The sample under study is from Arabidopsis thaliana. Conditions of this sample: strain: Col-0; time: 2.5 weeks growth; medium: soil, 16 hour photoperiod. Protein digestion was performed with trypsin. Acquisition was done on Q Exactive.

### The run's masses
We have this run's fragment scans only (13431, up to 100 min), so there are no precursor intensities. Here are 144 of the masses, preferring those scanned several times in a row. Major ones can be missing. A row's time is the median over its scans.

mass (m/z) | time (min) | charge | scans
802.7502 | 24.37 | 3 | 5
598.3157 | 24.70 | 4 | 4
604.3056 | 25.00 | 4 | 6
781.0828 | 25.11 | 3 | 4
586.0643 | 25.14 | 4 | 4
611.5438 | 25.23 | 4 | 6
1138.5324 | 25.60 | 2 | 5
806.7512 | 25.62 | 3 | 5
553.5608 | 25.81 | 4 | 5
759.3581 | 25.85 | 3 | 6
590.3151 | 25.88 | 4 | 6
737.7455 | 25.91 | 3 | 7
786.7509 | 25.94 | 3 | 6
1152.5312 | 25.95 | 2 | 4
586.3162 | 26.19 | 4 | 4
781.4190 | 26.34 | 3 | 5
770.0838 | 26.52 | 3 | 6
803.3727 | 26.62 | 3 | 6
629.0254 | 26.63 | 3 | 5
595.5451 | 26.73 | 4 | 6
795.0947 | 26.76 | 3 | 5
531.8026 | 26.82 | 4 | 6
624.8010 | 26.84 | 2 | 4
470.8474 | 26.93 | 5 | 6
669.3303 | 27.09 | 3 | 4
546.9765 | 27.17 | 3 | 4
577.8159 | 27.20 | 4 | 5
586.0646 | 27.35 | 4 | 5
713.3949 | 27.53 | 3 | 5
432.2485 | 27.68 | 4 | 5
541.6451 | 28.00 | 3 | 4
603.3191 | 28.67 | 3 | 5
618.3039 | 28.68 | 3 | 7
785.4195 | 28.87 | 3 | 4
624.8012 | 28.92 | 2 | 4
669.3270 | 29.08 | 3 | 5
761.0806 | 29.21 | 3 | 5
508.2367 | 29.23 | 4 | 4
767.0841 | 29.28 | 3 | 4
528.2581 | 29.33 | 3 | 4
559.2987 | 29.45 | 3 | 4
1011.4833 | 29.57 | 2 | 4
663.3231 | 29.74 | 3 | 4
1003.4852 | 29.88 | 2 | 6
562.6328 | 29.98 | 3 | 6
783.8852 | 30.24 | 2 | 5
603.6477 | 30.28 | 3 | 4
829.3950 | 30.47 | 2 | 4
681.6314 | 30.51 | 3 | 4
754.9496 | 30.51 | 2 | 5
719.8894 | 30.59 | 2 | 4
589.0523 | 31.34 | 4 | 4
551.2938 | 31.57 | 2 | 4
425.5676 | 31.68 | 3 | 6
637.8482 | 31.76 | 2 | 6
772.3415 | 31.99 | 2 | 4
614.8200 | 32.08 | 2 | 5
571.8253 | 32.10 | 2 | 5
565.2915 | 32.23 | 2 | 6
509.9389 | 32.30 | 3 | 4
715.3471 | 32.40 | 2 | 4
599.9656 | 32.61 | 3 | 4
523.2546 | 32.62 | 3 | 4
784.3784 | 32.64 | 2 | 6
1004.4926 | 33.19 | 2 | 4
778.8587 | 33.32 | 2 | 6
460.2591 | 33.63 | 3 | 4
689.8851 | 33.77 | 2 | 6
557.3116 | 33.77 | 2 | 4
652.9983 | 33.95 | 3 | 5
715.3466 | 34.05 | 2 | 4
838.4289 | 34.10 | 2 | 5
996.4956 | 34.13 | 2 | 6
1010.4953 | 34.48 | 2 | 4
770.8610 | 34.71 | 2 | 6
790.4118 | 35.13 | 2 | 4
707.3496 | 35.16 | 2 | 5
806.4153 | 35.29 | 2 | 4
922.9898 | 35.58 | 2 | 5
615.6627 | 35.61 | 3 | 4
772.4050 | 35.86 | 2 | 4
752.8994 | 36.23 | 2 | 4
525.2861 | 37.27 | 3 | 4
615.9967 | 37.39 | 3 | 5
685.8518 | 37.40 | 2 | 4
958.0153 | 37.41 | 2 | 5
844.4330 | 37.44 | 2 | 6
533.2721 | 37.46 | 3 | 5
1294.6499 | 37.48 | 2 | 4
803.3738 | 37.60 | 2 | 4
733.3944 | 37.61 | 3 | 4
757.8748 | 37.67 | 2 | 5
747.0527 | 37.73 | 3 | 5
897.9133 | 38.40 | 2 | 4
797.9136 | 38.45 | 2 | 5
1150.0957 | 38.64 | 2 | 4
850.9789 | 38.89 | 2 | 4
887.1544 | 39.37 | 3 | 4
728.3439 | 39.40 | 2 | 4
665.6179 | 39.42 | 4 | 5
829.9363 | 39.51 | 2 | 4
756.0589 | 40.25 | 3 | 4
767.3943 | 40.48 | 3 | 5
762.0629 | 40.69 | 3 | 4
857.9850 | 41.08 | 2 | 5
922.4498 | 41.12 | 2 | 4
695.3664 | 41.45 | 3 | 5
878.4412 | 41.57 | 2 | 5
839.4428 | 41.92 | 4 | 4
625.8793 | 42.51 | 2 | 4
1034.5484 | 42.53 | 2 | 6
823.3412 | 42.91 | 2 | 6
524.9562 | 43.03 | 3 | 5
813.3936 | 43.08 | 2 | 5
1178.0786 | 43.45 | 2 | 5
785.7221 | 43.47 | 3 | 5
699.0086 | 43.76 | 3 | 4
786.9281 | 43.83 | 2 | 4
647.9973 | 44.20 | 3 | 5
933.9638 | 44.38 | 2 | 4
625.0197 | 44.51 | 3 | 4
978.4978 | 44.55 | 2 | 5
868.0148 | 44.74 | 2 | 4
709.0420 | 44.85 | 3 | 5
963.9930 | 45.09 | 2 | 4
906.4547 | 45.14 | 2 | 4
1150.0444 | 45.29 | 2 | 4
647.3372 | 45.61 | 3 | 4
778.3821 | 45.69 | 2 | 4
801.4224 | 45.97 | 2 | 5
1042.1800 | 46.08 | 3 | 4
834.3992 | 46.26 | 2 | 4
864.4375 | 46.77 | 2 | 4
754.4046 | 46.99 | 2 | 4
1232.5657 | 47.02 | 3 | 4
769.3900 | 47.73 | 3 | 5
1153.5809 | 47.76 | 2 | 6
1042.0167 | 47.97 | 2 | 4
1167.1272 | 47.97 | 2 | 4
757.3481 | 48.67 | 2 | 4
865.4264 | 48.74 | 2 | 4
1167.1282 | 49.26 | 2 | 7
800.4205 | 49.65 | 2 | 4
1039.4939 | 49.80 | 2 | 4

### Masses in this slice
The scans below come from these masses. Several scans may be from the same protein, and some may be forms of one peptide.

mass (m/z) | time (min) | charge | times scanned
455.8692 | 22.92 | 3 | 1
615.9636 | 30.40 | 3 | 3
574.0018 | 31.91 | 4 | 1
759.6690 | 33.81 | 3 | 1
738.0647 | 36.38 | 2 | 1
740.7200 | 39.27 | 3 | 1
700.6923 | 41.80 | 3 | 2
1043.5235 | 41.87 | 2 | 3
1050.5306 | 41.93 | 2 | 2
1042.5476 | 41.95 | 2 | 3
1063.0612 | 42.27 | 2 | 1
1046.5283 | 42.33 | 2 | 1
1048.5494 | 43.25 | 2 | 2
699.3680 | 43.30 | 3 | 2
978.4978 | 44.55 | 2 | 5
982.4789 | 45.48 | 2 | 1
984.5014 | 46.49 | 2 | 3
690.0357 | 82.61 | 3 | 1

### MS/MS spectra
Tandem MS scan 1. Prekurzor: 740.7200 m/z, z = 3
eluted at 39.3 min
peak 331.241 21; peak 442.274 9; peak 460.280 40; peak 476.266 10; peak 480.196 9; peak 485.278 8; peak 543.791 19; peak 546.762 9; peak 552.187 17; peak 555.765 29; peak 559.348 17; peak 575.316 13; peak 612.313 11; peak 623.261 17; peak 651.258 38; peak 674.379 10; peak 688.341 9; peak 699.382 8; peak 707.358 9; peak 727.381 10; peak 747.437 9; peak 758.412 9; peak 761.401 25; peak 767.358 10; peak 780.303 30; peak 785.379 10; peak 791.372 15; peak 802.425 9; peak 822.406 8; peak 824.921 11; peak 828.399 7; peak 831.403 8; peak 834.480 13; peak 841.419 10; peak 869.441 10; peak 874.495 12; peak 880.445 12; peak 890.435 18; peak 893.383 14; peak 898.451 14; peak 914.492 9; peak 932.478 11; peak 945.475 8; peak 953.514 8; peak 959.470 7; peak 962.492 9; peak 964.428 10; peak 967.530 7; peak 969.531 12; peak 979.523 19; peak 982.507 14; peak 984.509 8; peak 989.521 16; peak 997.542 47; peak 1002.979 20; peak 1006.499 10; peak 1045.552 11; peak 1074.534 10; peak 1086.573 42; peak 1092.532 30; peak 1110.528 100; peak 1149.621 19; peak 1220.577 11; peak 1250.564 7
ID: KKFETLSYLPDLSDVELAK plus an aluminium ion in place of three protons (+23.958 Da), site not determined (strong, 90%)
Annotation:
1110.528,y_10
997.542,b_8
460.280,y_4
651.258,int. PD[Cation:Al]LSDV
1092.532,y_10-18
555.765,y_10^2
761.401,y_7
331.241,y_3
979.523,b_8-18
559.348,y_5
834.480,b_7
874.495,y_8
612.313,y_11^2
674.379,y_6
785.379,y_14-17^2
546.762,y_10-18^2
747.437,b_6
442.274,y_4-18
945.475,b_16^2
822.406,b_14-18^2
831.403,b_14^2

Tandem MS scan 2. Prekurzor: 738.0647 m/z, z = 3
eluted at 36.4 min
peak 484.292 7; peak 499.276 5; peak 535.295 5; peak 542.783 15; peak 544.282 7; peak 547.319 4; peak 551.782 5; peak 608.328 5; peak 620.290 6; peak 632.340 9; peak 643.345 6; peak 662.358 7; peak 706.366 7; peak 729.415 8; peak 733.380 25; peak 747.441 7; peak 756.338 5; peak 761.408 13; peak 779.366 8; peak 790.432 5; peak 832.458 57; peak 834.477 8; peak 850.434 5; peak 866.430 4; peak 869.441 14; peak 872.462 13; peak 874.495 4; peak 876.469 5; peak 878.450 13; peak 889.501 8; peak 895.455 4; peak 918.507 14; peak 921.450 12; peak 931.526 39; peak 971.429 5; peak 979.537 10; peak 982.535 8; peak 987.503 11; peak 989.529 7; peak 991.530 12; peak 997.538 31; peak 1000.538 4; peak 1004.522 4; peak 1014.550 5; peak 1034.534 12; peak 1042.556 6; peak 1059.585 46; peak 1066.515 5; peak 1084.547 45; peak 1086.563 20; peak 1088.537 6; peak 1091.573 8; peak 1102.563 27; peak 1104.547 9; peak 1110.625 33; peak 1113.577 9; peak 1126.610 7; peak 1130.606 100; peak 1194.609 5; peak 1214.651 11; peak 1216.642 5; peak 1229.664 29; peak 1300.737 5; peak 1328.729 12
ID: KKFETLSYLP[Oxidation]DLSDVELAK (weak, 40%)
Annotation:
1084.547,y_10-18
1110.625,b_9
997.538,b_8
1102.563,y_10
733.380,y_13^2
542.783,y_10-18^2
761.408,y_7
979.537,b_8-18
834.477,b_7
989.529,y_9
747.441,b_6
1042.556,y_18^2
499.276,b_8^2
608.328,y_11^2
551.782,y_10^2
874.495,y_8

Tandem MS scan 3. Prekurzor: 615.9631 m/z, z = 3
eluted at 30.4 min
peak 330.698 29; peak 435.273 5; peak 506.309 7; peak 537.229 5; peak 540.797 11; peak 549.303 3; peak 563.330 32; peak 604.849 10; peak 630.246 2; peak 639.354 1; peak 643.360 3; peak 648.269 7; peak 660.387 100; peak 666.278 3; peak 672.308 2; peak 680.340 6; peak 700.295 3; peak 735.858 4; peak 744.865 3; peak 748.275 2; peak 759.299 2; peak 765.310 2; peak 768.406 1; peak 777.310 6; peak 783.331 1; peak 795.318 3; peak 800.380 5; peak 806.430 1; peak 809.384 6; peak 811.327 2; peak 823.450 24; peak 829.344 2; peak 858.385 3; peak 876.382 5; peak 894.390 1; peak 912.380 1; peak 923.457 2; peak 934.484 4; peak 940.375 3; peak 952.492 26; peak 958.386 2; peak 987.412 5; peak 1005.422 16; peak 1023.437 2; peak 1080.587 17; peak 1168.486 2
ID: EVEEC[Trioxidation]KKEYPGAFIR (strong, 90%)
Annotation:
660.387,y_6
563.330,y_5
330.698,y_6^2
952.492,y_8
823.450,y_7
1080.587,y_9
1005.422,b_8-18
540.797,y_9^2
604.849,y_10^2
506.309,y_4
680.340,y_11^2
809.384,y_13^2
876.382,b_7-18
800.380,y_13-18^2
435.273,y_3
934.484,y_8-18
735.858,y_12-18^2
549.303,int. KKEY
643.360,y_6-17
744.865,y_12^2
1168.486,b_9-18
1023.437,b_8
806.430,y_7-17
894.390,b_7

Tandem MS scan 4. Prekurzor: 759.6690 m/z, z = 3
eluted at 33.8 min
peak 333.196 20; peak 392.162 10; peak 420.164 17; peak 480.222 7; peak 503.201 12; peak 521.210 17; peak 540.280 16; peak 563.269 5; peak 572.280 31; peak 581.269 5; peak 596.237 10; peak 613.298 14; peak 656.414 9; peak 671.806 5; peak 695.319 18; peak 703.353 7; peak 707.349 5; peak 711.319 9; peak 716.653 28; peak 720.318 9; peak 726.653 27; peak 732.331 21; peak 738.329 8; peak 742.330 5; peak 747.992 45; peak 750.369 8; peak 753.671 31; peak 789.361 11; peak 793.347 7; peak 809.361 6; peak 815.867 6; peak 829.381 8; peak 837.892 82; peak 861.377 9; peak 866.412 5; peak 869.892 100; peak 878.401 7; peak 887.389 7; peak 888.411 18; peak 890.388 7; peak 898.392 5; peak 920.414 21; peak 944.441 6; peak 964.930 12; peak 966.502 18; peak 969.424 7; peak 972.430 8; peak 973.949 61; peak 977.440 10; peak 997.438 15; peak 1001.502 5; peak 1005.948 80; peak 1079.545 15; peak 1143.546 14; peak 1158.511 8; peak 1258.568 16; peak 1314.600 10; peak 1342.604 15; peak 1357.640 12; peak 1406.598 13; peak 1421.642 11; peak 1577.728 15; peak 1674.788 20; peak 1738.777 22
ID: EHGNTPGYYDGRYWTM[Oxidation]WK (very strong, 99%)
Annotation:
869.892,y_13^2
837.892,y_13-64^2
1005.948,y_16^2
973.949,y_16-64^2
753.671,precursor-18^3
572.280,y_8^2
716.653,y_17^3
1738.777,y_13
920.414,y_14^2
333.196,y_2
1674.788,y_13-64
888.411,y_14-64^2
420.164,b_4-18
521.210,b_5-18
1258.568,y_9
540.280,y_8-64^2
1577.728,y_12-64
1079.545,y_8-64
997.438,y_16-17^2
1143.546,y_8
1357.640,y_10-64
1421.642,y_10
977.440,y_15^2
596.237,b_11^2
861.377,y_13-17^2
711.319,y_10^2
890.388,b_15-18^2
480.222,y_3
581.269,y_4
563.269,y_4-18

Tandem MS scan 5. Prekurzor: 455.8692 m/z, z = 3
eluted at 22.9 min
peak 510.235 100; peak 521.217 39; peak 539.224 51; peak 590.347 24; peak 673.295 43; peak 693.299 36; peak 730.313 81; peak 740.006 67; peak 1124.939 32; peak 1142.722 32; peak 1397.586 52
ID: EHGNTPGYYDGR (strong, 90%)
Annotation:
510.235,y_4
730.313,y_6
539.224,b_5
673.295,y_5
521.217,b_5-18
693.299,b_7

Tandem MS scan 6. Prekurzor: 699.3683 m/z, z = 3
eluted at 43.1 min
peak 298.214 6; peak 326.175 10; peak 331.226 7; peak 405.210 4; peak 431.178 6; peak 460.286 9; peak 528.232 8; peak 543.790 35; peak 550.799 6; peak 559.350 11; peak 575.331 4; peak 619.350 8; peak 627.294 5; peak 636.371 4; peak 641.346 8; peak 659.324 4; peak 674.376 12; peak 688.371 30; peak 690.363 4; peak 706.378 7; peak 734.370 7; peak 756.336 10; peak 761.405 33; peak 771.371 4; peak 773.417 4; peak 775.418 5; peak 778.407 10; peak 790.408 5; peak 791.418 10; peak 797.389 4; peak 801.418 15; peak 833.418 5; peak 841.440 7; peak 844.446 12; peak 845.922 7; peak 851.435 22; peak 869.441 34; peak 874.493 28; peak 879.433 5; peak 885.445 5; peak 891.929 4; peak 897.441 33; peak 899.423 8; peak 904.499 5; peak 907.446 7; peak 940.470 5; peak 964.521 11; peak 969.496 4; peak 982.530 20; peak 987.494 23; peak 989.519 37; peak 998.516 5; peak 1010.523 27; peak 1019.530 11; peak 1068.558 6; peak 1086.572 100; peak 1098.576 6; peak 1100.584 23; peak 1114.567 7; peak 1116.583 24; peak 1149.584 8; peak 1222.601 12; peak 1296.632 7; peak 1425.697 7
ID: KFETLS[Formyl]YLPDLSDVELAK (very weak, 30%)
Annotation:
1086.572,y_10
989.519,y_9
543.790,y_10^2
869.441,a_7
897.441,b_7
761.405,y_7
874.493,y_8
1010.523,b_8
982.530,a_8
674.376,y_6
1222.601,b_10
559.350,y_5
326.175,int. LPD
528.232,int. PDLSD
619.350,b_5
706.378,a_6
734.370,b_6
431.178,int. DLSD
1068.558,y_10-18
879.433,b_7-18
405.210,b_3

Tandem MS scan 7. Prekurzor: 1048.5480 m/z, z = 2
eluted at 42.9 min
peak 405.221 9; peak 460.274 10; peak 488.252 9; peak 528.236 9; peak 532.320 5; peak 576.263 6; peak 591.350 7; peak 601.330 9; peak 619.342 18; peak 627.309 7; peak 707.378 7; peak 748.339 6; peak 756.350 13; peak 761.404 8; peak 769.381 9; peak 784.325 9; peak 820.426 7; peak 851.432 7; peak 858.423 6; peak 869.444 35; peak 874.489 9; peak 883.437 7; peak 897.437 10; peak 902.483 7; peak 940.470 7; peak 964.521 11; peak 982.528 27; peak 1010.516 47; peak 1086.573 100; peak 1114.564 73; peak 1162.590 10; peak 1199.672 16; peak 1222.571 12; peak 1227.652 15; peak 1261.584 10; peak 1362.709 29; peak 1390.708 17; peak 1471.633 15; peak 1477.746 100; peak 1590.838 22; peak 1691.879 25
ID: KFETLSYLPDLS[Formyl]DVELAK (weak, 45%)
Annotation:
1477.746,y_13
1114.564,y_10
869.444,b_7
982.528,b_8
1691.879,y_15
1590.838,y_14
619.342,b_5
1390.708,y_12
1227.652,y_11
964.521,b_8-18
460.274,y_4
601.330,b_5-18
488.252,b_4-18
405.221,b_3
769.381,b_13^2
851.432,b_7-18
591.350,a_5
902.483,y_8
883.437,b_15^2

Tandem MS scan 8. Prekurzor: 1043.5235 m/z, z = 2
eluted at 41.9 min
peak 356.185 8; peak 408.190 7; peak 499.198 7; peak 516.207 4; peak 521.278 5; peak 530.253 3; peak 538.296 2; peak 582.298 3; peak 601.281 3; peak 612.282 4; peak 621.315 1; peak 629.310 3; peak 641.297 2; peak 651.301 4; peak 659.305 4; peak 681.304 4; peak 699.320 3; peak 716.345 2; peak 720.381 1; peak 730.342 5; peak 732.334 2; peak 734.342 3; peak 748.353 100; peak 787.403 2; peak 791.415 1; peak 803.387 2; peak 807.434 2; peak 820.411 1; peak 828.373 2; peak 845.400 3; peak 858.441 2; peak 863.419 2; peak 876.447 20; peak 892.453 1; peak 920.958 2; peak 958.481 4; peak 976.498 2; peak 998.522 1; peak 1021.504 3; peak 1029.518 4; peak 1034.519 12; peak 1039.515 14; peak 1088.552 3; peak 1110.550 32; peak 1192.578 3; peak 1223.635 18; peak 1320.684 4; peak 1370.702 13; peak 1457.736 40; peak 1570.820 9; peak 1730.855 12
ID: QVQC[Carbamidomethyl]ISFIAYKPPSFTEA (very strong, 99%)
Annotation:
748.353,y_7
1457.736,y_13
1110.550,y_10
876.447,y_8
1223.635,y_11
1039.515,y_9
1370.702,y_12
1730.855,y_15
1034.519,precursor-18^2
1570.820,y_14
499.198,b_4-17
730.342,y_7-18
958.481,b_8-18
651.301,y_6
659.305,int. PPSFTE
1029.518,b_9-18
612.282,b_5-17
1320.684,b_11-18
699.320,b_6-17
845.400,b_7-18
629.310,b_5
1021.504,y_9-18
1192.578,b_10-18
920.958,y_16-18^2
858.441,y_8-18
976.498,b_8
863.419,b_7
716.345,b_6

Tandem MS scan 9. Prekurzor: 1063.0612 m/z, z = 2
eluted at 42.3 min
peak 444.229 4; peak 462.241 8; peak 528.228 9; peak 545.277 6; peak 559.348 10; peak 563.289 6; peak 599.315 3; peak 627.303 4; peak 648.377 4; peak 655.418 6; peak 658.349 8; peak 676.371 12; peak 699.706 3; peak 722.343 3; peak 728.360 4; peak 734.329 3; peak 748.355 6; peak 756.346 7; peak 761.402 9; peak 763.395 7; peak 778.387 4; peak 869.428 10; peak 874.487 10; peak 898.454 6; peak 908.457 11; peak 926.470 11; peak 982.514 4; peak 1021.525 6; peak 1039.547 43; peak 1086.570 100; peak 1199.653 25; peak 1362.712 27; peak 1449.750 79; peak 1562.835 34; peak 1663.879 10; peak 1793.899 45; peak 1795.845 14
ID: [Carbamidomethyl]-KFETLSYLPDLSDVELAK (very weak, 35%) or K[Carbamidomethyl]FETLSYLPDLSDVELAK (very weak, 30%) or KFE[Carbamidomethyl]TLSYLPDLSDVELAK (very weak, 5%)
The doubt is over which residue is modified.
Annotation, assuming the first:
1086.570,y_10
1449.750,y_13
1039.547,b_8
1562.835,y_14
1362.712,y_12
1199.653,y_11
676.371,b_5
926.470,b_7
908.457,b_7-18
874.487,y_8
1663.879,y_15
559.348,y_5
528.228,int. PDLSD
761.402,y_7
462.241,b_3
658.349,b_5-18
763.395,b_6
1021.525,b_8-18
563.289,b_4
545.277,b_4-18
444.229,b_3-18
648.377,a_5
627.303,int. PDLSDV

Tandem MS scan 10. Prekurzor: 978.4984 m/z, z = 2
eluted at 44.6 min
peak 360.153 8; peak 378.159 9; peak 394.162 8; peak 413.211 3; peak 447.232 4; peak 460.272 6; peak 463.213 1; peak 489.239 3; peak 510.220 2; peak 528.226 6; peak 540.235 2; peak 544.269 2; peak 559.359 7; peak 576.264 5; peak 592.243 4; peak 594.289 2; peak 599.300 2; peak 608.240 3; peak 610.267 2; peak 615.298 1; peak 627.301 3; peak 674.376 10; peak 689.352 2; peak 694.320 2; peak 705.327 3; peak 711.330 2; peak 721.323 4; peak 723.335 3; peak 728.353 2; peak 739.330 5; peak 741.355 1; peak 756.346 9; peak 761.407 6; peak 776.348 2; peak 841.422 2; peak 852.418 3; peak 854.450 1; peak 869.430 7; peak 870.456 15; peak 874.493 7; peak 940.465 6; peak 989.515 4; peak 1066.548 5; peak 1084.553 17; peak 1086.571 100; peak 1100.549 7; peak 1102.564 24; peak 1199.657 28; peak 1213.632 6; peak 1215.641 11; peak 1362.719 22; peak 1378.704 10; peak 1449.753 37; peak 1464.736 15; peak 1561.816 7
ID: no reliable match

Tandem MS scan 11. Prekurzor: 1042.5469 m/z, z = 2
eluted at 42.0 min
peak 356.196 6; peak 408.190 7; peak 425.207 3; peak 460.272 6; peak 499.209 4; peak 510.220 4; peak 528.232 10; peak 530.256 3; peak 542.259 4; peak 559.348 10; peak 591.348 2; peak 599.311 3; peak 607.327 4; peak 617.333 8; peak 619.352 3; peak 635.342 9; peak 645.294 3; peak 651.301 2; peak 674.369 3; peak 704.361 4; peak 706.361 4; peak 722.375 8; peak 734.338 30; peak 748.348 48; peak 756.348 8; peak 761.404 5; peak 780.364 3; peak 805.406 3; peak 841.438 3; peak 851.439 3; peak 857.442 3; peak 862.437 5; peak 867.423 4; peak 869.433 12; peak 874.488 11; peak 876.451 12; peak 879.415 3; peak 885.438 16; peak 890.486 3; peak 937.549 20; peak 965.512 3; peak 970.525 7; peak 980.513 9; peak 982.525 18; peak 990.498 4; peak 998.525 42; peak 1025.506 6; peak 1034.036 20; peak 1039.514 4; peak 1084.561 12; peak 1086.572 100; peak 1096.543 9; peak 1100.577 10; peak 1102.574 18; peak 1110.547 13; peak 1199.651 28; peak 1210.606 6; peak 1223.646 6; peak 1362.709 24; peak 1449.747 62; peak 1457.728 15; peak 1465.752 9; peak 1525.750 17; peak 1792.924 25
ID: unassigned

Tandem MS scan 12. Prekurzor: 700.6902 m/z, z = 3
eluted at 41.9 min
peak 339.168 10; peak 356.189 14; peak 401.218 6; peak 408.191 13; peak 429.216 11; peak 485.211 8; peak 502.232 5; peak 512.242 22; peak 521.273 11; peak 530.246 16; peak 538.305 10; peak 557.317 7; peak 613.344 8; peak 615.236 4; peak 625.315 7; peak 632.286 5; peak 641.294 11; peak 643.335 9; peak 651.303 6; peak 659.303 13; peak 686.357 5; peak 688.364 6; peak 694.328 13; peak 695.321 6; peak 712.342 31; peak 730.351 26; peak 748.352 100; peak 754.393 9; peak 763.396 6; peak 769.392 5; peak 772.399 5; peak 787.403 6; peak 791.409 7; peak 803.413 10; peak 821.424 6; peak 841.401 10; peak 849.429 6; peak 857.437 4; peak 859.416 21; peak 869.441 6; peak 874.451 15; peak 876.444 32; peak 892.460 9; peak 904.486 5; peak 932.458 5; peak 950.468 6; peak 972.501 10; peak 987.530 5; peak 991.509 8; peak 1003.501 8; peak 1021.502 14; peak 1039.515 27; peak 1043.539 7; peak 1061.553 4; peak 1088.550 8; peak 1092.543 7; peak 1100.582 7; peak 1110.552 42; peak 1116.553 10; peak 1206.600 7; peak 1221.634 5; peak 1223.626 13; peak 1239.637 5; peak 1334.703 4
Compared with scan 8, the neutral mass is about 14.02 Da heavier. Shared peaks include scan 8's y_6, y_7, y_8, y_9, y_10 and y_11. Moved by the same mass: that scan's b_5 to 643.335, b_6 to 730.351.
ID: QVQC[Propionamide]ISFIAYKPPSFTEA (moderate, 75%)
Annotation:
748.352,y_7
1110.552,y_10
876.444,y_8
712.342,b_6-18
1039.515,y_9
730.351,b_6
859.416,b_7-18
530.246,b_4
1021.502,y_9-18
356.189,b_3
659.303,int. PPSFTE
1223.626,y_11
429.216,int. PPSF
972.501,b_8-18
339.168,b_3-17
643.335,b_5
625.315,b_5-18
1043.539,b_9-18
1206.600,b_10-18
1092.543,y_10-18
651.303,y_6
932.458,b_16-18^2
1334.703,b_11-18
1061.553,b_9

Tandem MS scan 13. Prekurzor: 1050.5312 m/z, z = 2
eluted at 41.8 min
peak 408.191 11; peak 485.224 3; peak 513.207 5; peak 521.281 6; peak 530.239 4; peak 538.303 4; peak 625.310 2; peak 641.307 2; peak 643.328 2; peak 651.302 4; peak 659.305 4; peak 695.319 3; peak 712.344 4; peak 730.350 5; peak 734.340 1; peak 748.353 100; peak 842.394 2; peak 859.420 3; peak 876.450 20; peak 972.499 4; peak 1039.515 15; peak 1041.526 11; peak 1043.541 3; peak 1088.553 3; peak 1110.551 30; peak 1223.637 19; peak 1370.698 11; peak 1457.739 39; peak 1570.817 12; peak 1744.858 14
Relative to scan 8, this peptide measures about 14.02 Da heavier. Shared peaks include scan 8's y_7, y_8, y_9, y_10, y_11, y_12, y_13 and y_14. Shifted by that mass: scan 8's b_5 to 643.328, b_6 to 730.350, y_15 to 1744.858.
ID: QVQC[Propionamide]ISFIAYKPPSFTEA (strong, 85%)
Annotation:
748.353,y_7
1457.739,y_13
1110.551,y_10
876.450,y_8
1223.637,y_11
1039.515,y_9
1744.858,y_15
1570.817,y_14
1370.698,y_12
1041.526,precursor-18^2
730.350,b_6
513.207,b_4-17
530.239,b_4
651.302,y_6
972.499,b_8-18
659.305,int. PPSFTE
712.344,b_6-18
1043.541,b_9-18
859.420,b_7-18
625.310,b_5-18
643.328,b_5

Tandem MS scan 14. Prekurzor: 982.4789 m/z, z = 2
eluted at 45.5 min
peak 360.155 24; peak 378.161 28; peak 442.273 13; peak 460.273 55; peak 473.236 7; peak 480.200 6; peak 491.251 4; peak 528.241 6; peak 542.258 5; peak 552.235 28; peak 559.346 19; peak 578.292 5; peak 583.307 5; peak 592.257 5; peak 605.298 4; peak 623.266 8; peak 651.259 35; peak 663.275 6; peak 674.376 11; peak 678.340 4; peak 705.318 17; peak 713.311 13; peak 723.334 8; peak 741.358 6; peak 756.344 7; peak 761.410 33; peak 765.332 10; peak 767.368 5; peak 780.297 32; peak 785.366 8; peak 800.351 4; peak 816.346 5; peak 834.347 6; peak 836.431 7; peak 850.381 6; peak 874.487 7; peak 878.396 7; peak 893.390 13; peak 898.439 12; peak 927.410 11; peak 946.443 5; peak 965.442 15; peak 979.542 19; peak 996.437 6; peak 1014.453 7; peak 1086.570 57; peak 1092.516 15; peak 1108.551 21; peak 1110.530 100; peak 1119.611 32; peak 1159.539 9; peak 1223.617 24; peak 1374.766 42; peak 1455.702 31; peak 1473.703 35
Compared with scan 1, the neutral mass is about 256.19 Da lighter. Shared peaks include that scan's y_4, y_5, y_6, y_7, y_8 and y_10. Moved by the same mass: that scan's b_6 to 491.251 (b_4 here), b_7 to 578.292 (b_5 here), b_8 to 741.358 (b_6 here).
ID: FETLSYLPDLSDVELAK, carrying an aluminium ion in place of three protons (+23.958 Da) at an undetermined site (strong, 90%)
Annotation:
1110.530,y_10
460.273,y_4
1473.703,y_13
651.259,int. PD[Cation:Al]LSDV
761.410,y_7
1455.702,y_13-18
378.161,b_3
360.155,b_3-18
1223.617,y_11
559.346,y_5
1092.516,y_10-18
442.273,y_4-18
674.376,y_6
723.334,b_6-18
874.487,y_8
473.236,b_4-18
836.431,b_7-18
996.437,y_9-17
741.358,b_6
578.292,b_5
491.251,b_4

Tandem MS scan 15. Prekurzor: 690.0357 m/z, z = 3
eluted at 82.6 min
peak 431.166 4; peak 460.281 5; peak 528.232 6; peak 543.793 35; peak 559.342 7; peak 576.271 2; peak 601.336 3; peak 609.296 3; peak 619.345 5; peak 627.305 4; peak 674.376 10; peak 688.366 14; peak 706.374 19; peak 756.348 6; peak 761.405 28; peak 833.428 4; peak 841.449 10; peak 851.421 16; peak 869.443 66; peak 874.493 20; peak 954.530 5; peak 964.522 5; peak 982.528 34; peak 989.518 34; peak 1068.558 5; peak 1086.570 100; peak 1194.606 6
Relative to scan 14, this peptide measures about 104.14 Da heavier. The peaks in common include scan 14's y_4, y_5, y_6, y_7 and y_8.
ID: KFETLSYLPDLSDVELAK (very strong, 99%)
Annotation:
1086.570,y_10
869.443,b_7
543.793,y_10^2
989.518,y_9
982.528,b_8
761.405,y_7
874.493,y_8
706.374,b_6
851.421,b_7-18
688.366,b_6-18
674.376,y_6
841.449,a_7
559.342,y_5
1194.606,b_10
528.232,int. PDLSD
460.281,y_4
1068.558,y_10-18
619.345,b_5
964.522,b_8-18
954.530,a_8
601.336,b_5-18

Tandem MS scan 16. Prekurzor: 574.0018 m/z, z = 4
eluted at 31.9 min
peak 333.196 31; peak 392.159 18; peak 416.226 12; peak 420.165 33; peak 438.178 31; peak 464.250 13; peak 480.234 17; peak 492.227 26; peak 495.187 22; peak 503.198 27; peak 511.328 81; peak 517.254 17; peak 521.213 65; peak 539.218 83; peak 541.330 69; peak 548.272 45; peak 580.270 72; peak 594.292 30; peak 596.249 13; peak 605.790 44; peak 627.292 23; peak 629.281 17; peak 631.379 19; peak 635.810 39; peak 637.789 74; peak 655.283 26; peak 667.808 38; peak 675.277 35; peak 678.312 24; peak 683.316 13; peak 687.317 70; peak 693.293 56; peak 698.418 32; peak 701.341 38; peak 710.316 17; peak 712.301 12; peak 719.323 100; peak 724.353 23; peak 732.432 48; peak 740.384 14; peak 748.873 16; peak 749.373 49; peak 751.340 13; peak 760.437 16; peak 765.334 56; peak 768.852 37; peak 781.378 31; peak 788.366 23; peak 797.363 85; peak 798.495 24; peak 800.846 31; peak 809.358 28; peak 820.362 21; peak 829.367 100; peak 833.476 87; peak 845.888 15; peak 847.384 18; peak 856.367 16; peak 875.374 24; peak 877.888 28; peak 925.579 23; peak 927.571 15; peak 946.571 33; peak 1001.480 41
Against scan 4, this peptide measures about 15.99 Da heavier. Recurring here: that scan's b_11^2, y_2 and y_3. Shifted by that mass, divided by the ion's charge: scan 4's y_8^2 to 580.270, y_10^2 to 719.323, y_13^2 to 877.888.
ID: EHGNTPGYYDGRYW[Oxidation]TM[Oxidation]WK (moderate, 65%)
Annotation:
829.367,y_12^2
719.323,y_10^2
797.363,y_12-64^2
539.218,b_5
637.789,y_9^2
580.270,y_8^2
521.213,b_5-18
693.293,b_7
765.334,y_5-18
605.790,y_9-64^2
768.852,y_11-64^2
675.277,b_7-18
420.165,b_4-18
333.196,y_2
438.178,b_4
800.846,y_11^2
877.888,y_13^2
492.227,int. YDGR
820.362,y_12-18^2
710.316,y_10-18^2
480.234,y_3
629.281,y_9-17^2
856.367,b_8
845.888,y_13-64^2
596.249,b_11^2

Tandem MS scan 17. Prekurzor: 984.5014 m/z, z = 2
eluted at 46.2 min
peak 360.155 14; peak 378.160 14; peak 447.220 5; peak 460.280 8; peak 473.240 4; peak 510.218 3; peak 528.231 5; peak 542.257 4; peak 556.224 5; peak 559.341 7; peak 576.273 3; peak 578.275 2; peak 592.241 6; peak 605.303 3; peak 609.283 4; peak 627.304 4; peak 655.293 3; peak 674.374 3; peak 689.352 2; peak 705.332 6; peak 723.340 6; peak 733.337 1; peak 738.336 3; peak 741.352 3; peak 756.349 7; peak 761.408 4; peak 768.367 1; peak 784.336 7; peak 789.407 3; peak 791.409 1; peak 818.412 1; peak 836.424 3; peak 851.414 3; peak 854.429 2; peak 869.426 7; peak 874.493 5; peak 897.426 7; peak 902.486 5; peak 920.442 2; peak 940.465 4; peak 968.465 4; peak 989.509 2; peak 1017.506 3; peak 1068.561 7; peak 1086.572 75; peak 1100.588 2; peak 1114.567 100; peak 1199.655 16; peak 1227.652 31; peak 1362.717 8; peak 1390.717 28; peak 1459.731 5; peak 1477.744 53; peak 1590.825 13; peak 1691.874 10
Against scan 14, the neutral mass is about 4.05 Da heavier. Shared peaks include scan 14's b_3, b_6, y_4, y_5 and y_6. Moved by the same mass: that scan's y_10 to 1114.567, y_11 to 1227.652, y_13 to 1477.744.
ID: FETLSYLPDLS[Formyl]DVELAK (moderate, 75%)
Annotation:
1114.567,y_10
1477.744,y_13
1227.652,y_11
1390.717,y_12
378.160,b_3
360.155,b_3-18
1590.825,y_14
1691.874,y_15
460.280,y_4
559.341,y_5
723.340,b_6-18
556.224,int. PDLS[Formyl]D
1459.731,y_13-18
902.486,y_8
473.240,b_4-18
1017.506,y_9
836.424,b_7-18
674.374,y_6
741.352,b_6
655.293,int. PDLS[Formyl]DV
789.407,y_7
854.429,b_7
578.275,b_5

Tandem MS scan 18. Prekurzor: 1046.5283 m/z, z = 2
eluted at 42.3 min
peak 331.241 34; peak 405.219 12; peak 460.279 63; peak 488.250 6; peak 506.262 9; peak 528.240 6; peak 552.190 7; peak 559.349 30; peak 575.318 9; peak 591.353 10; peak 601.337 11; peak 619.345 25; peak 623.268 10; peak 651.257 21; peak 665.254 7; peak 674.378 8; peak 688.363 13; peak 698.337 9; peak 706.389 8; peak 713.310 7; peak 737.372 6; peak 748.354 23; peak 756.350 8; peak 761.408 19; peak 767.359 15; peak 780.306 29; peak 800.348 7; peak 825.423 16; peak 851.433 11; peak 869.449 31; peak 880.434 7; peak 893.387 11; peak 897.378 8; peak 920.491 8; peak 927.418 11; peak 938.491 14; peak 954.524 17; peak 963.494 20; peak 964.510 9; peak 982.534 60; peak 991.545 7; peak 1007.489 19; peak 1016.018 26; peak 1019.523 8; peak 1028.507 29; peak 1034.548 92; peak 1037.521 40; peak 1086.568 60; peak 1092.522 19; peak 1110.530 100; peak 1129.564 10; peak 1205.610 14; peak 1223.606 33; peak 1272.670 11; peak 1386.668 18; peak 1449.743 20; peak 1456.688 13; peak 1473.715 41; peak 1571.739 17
Compared with scan 15, this peptide measures about 23.96 Da heavier. Shared peaks include scan 15's b_5, b_6, b_7, b_8, y_4, y_5, y_6 and y_7. Moved by the same mass: that scan's y_10 to 1110.530.
ID: KFETLSYLPDLSDVELAK, carrying an aluminium ion in place of three protons (+23.958 Da) at an undetermined site (strong, 90%)
Annotation:
1110.530,y_10
460.279,y_4
982.534,b_8
1473.715,y_13
1037.521,precursor-18^2
331.241,y_3
1223.606,y_11
869.449,b_7
559.349,y_5
619.345,b_5
651.257,int. PD[Cation:Al]LSDV
1092.522,y_10-18
761.408,y_7
1386.668,y_12
767.359,b_13^2
1205.610,y_11-18
1456.688,y_13-17
688.363,b_6-18
405.219,b_3
851.433,b_7-18
601.337,b_5-18
591.353,a_5
506.262,b_4
964.510,b_8-18
706.389,b_6
674.378,y_6
552.190,int. PD[Cation:Al]LSD
737.372,y_13^2
488.250,b_4-18

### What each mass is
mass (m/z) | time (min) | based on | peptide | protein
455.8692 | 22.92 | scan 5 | EHGNTPGYYDGR | RBCS-2B (or a close relative)
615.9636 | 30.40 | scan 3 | EVEEC[Trioxidation]KKEYPGAFIR | RBCS-2B (or a close relative)
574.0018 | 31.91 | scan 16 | EHGNTPGYYDGRYW[Oxidation]TM[Oxidation]WK (uncertain) | RBCS-2B (or a close relative), if the peptide is right
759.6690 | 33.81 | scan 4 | EHGNTPGYYDGRYWTM[Oxidation]WK | RBCS-2B (or a close relative)
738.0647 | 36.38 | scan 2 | KKFETLSYLP[Oxidation]DLSDVELAK (only a guess) | RBCS-2B (or a close relative), if the peptide is right
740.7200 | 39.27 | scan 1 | KKFETLSYLPDLSDVELAK plus an aluminium ion in place of three protons (+23.958 Da), site not determined | RBCS-2B (or a close relative)
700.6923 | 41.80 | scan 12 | QVQC[Propionamide]ISFIAYKPPSFTEA (uncertain) | RBCS-2B (or a close relative), if the peptide is right
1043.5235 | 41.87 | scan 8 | QVQC[Carbamidomethyl]ISFIAYKPPSFTEA | RBCS-2B (or a close relative)
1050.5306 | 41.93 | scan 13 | QVQC[Propionamide]ISFIAYKPPSFTEA | RBCS-2B (or a close relative)
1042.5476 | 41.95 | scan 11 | unlabelled | -
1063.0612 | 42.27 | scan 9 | [Carbamidomethyl]-KFETLSYLPDLSDVELAK (only a guess) | RBCS-2B (or a close relative), if the peptide is right
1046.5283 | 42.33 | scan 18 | KFETLSYLPDLSDVELAK, carrying an aluminium ion in place of three protons (+23.958 Da) at an undetermined site | RBCS-2B (or a close relative)
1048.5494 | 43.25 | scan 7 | KFETLSYLPDLS[Formyl]DVELAK (only a guess) | RBCS-2B (or a close relative), if the peptide is right
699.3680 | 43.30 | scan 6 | KFETLS[Formyl]YLPDLSDVELAK (only a guess) | RBCS-2B (or a close relative), if the peptide is right
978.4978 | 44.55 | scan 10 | unlabelled | -
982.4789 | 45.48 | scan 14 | FETLSYLPDLSDVELAK and an aluminium ion in place of three protons (+23.958 Da), position not fixed by the fragments | RBCS-2B (or a close relative)
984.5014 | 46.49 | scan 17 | FETLSYLPDLS[Formyl]DVELAK (uncertain) | RBCS-2B (or a close relative), if the peptide is right
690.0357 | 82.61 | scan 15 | KFETLSYLPDLSDVELAK | RBCS-2B (or a close relative)

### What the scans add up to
- Scans 1, 3, 4, 5, 8, 13, 14, 15 and 18: 7 peptides of Ribulose bisphosphate carboxylase small subunit 2B, chloroplastic (RBCS-2B, P10797). These scans cover residues 65-83, 109-126, 141-155 and 164-181 of its 181 residues. Each could also come from a close relative. Scans 2, 6, 7, 9, 12, 16 and 17 may belong here too.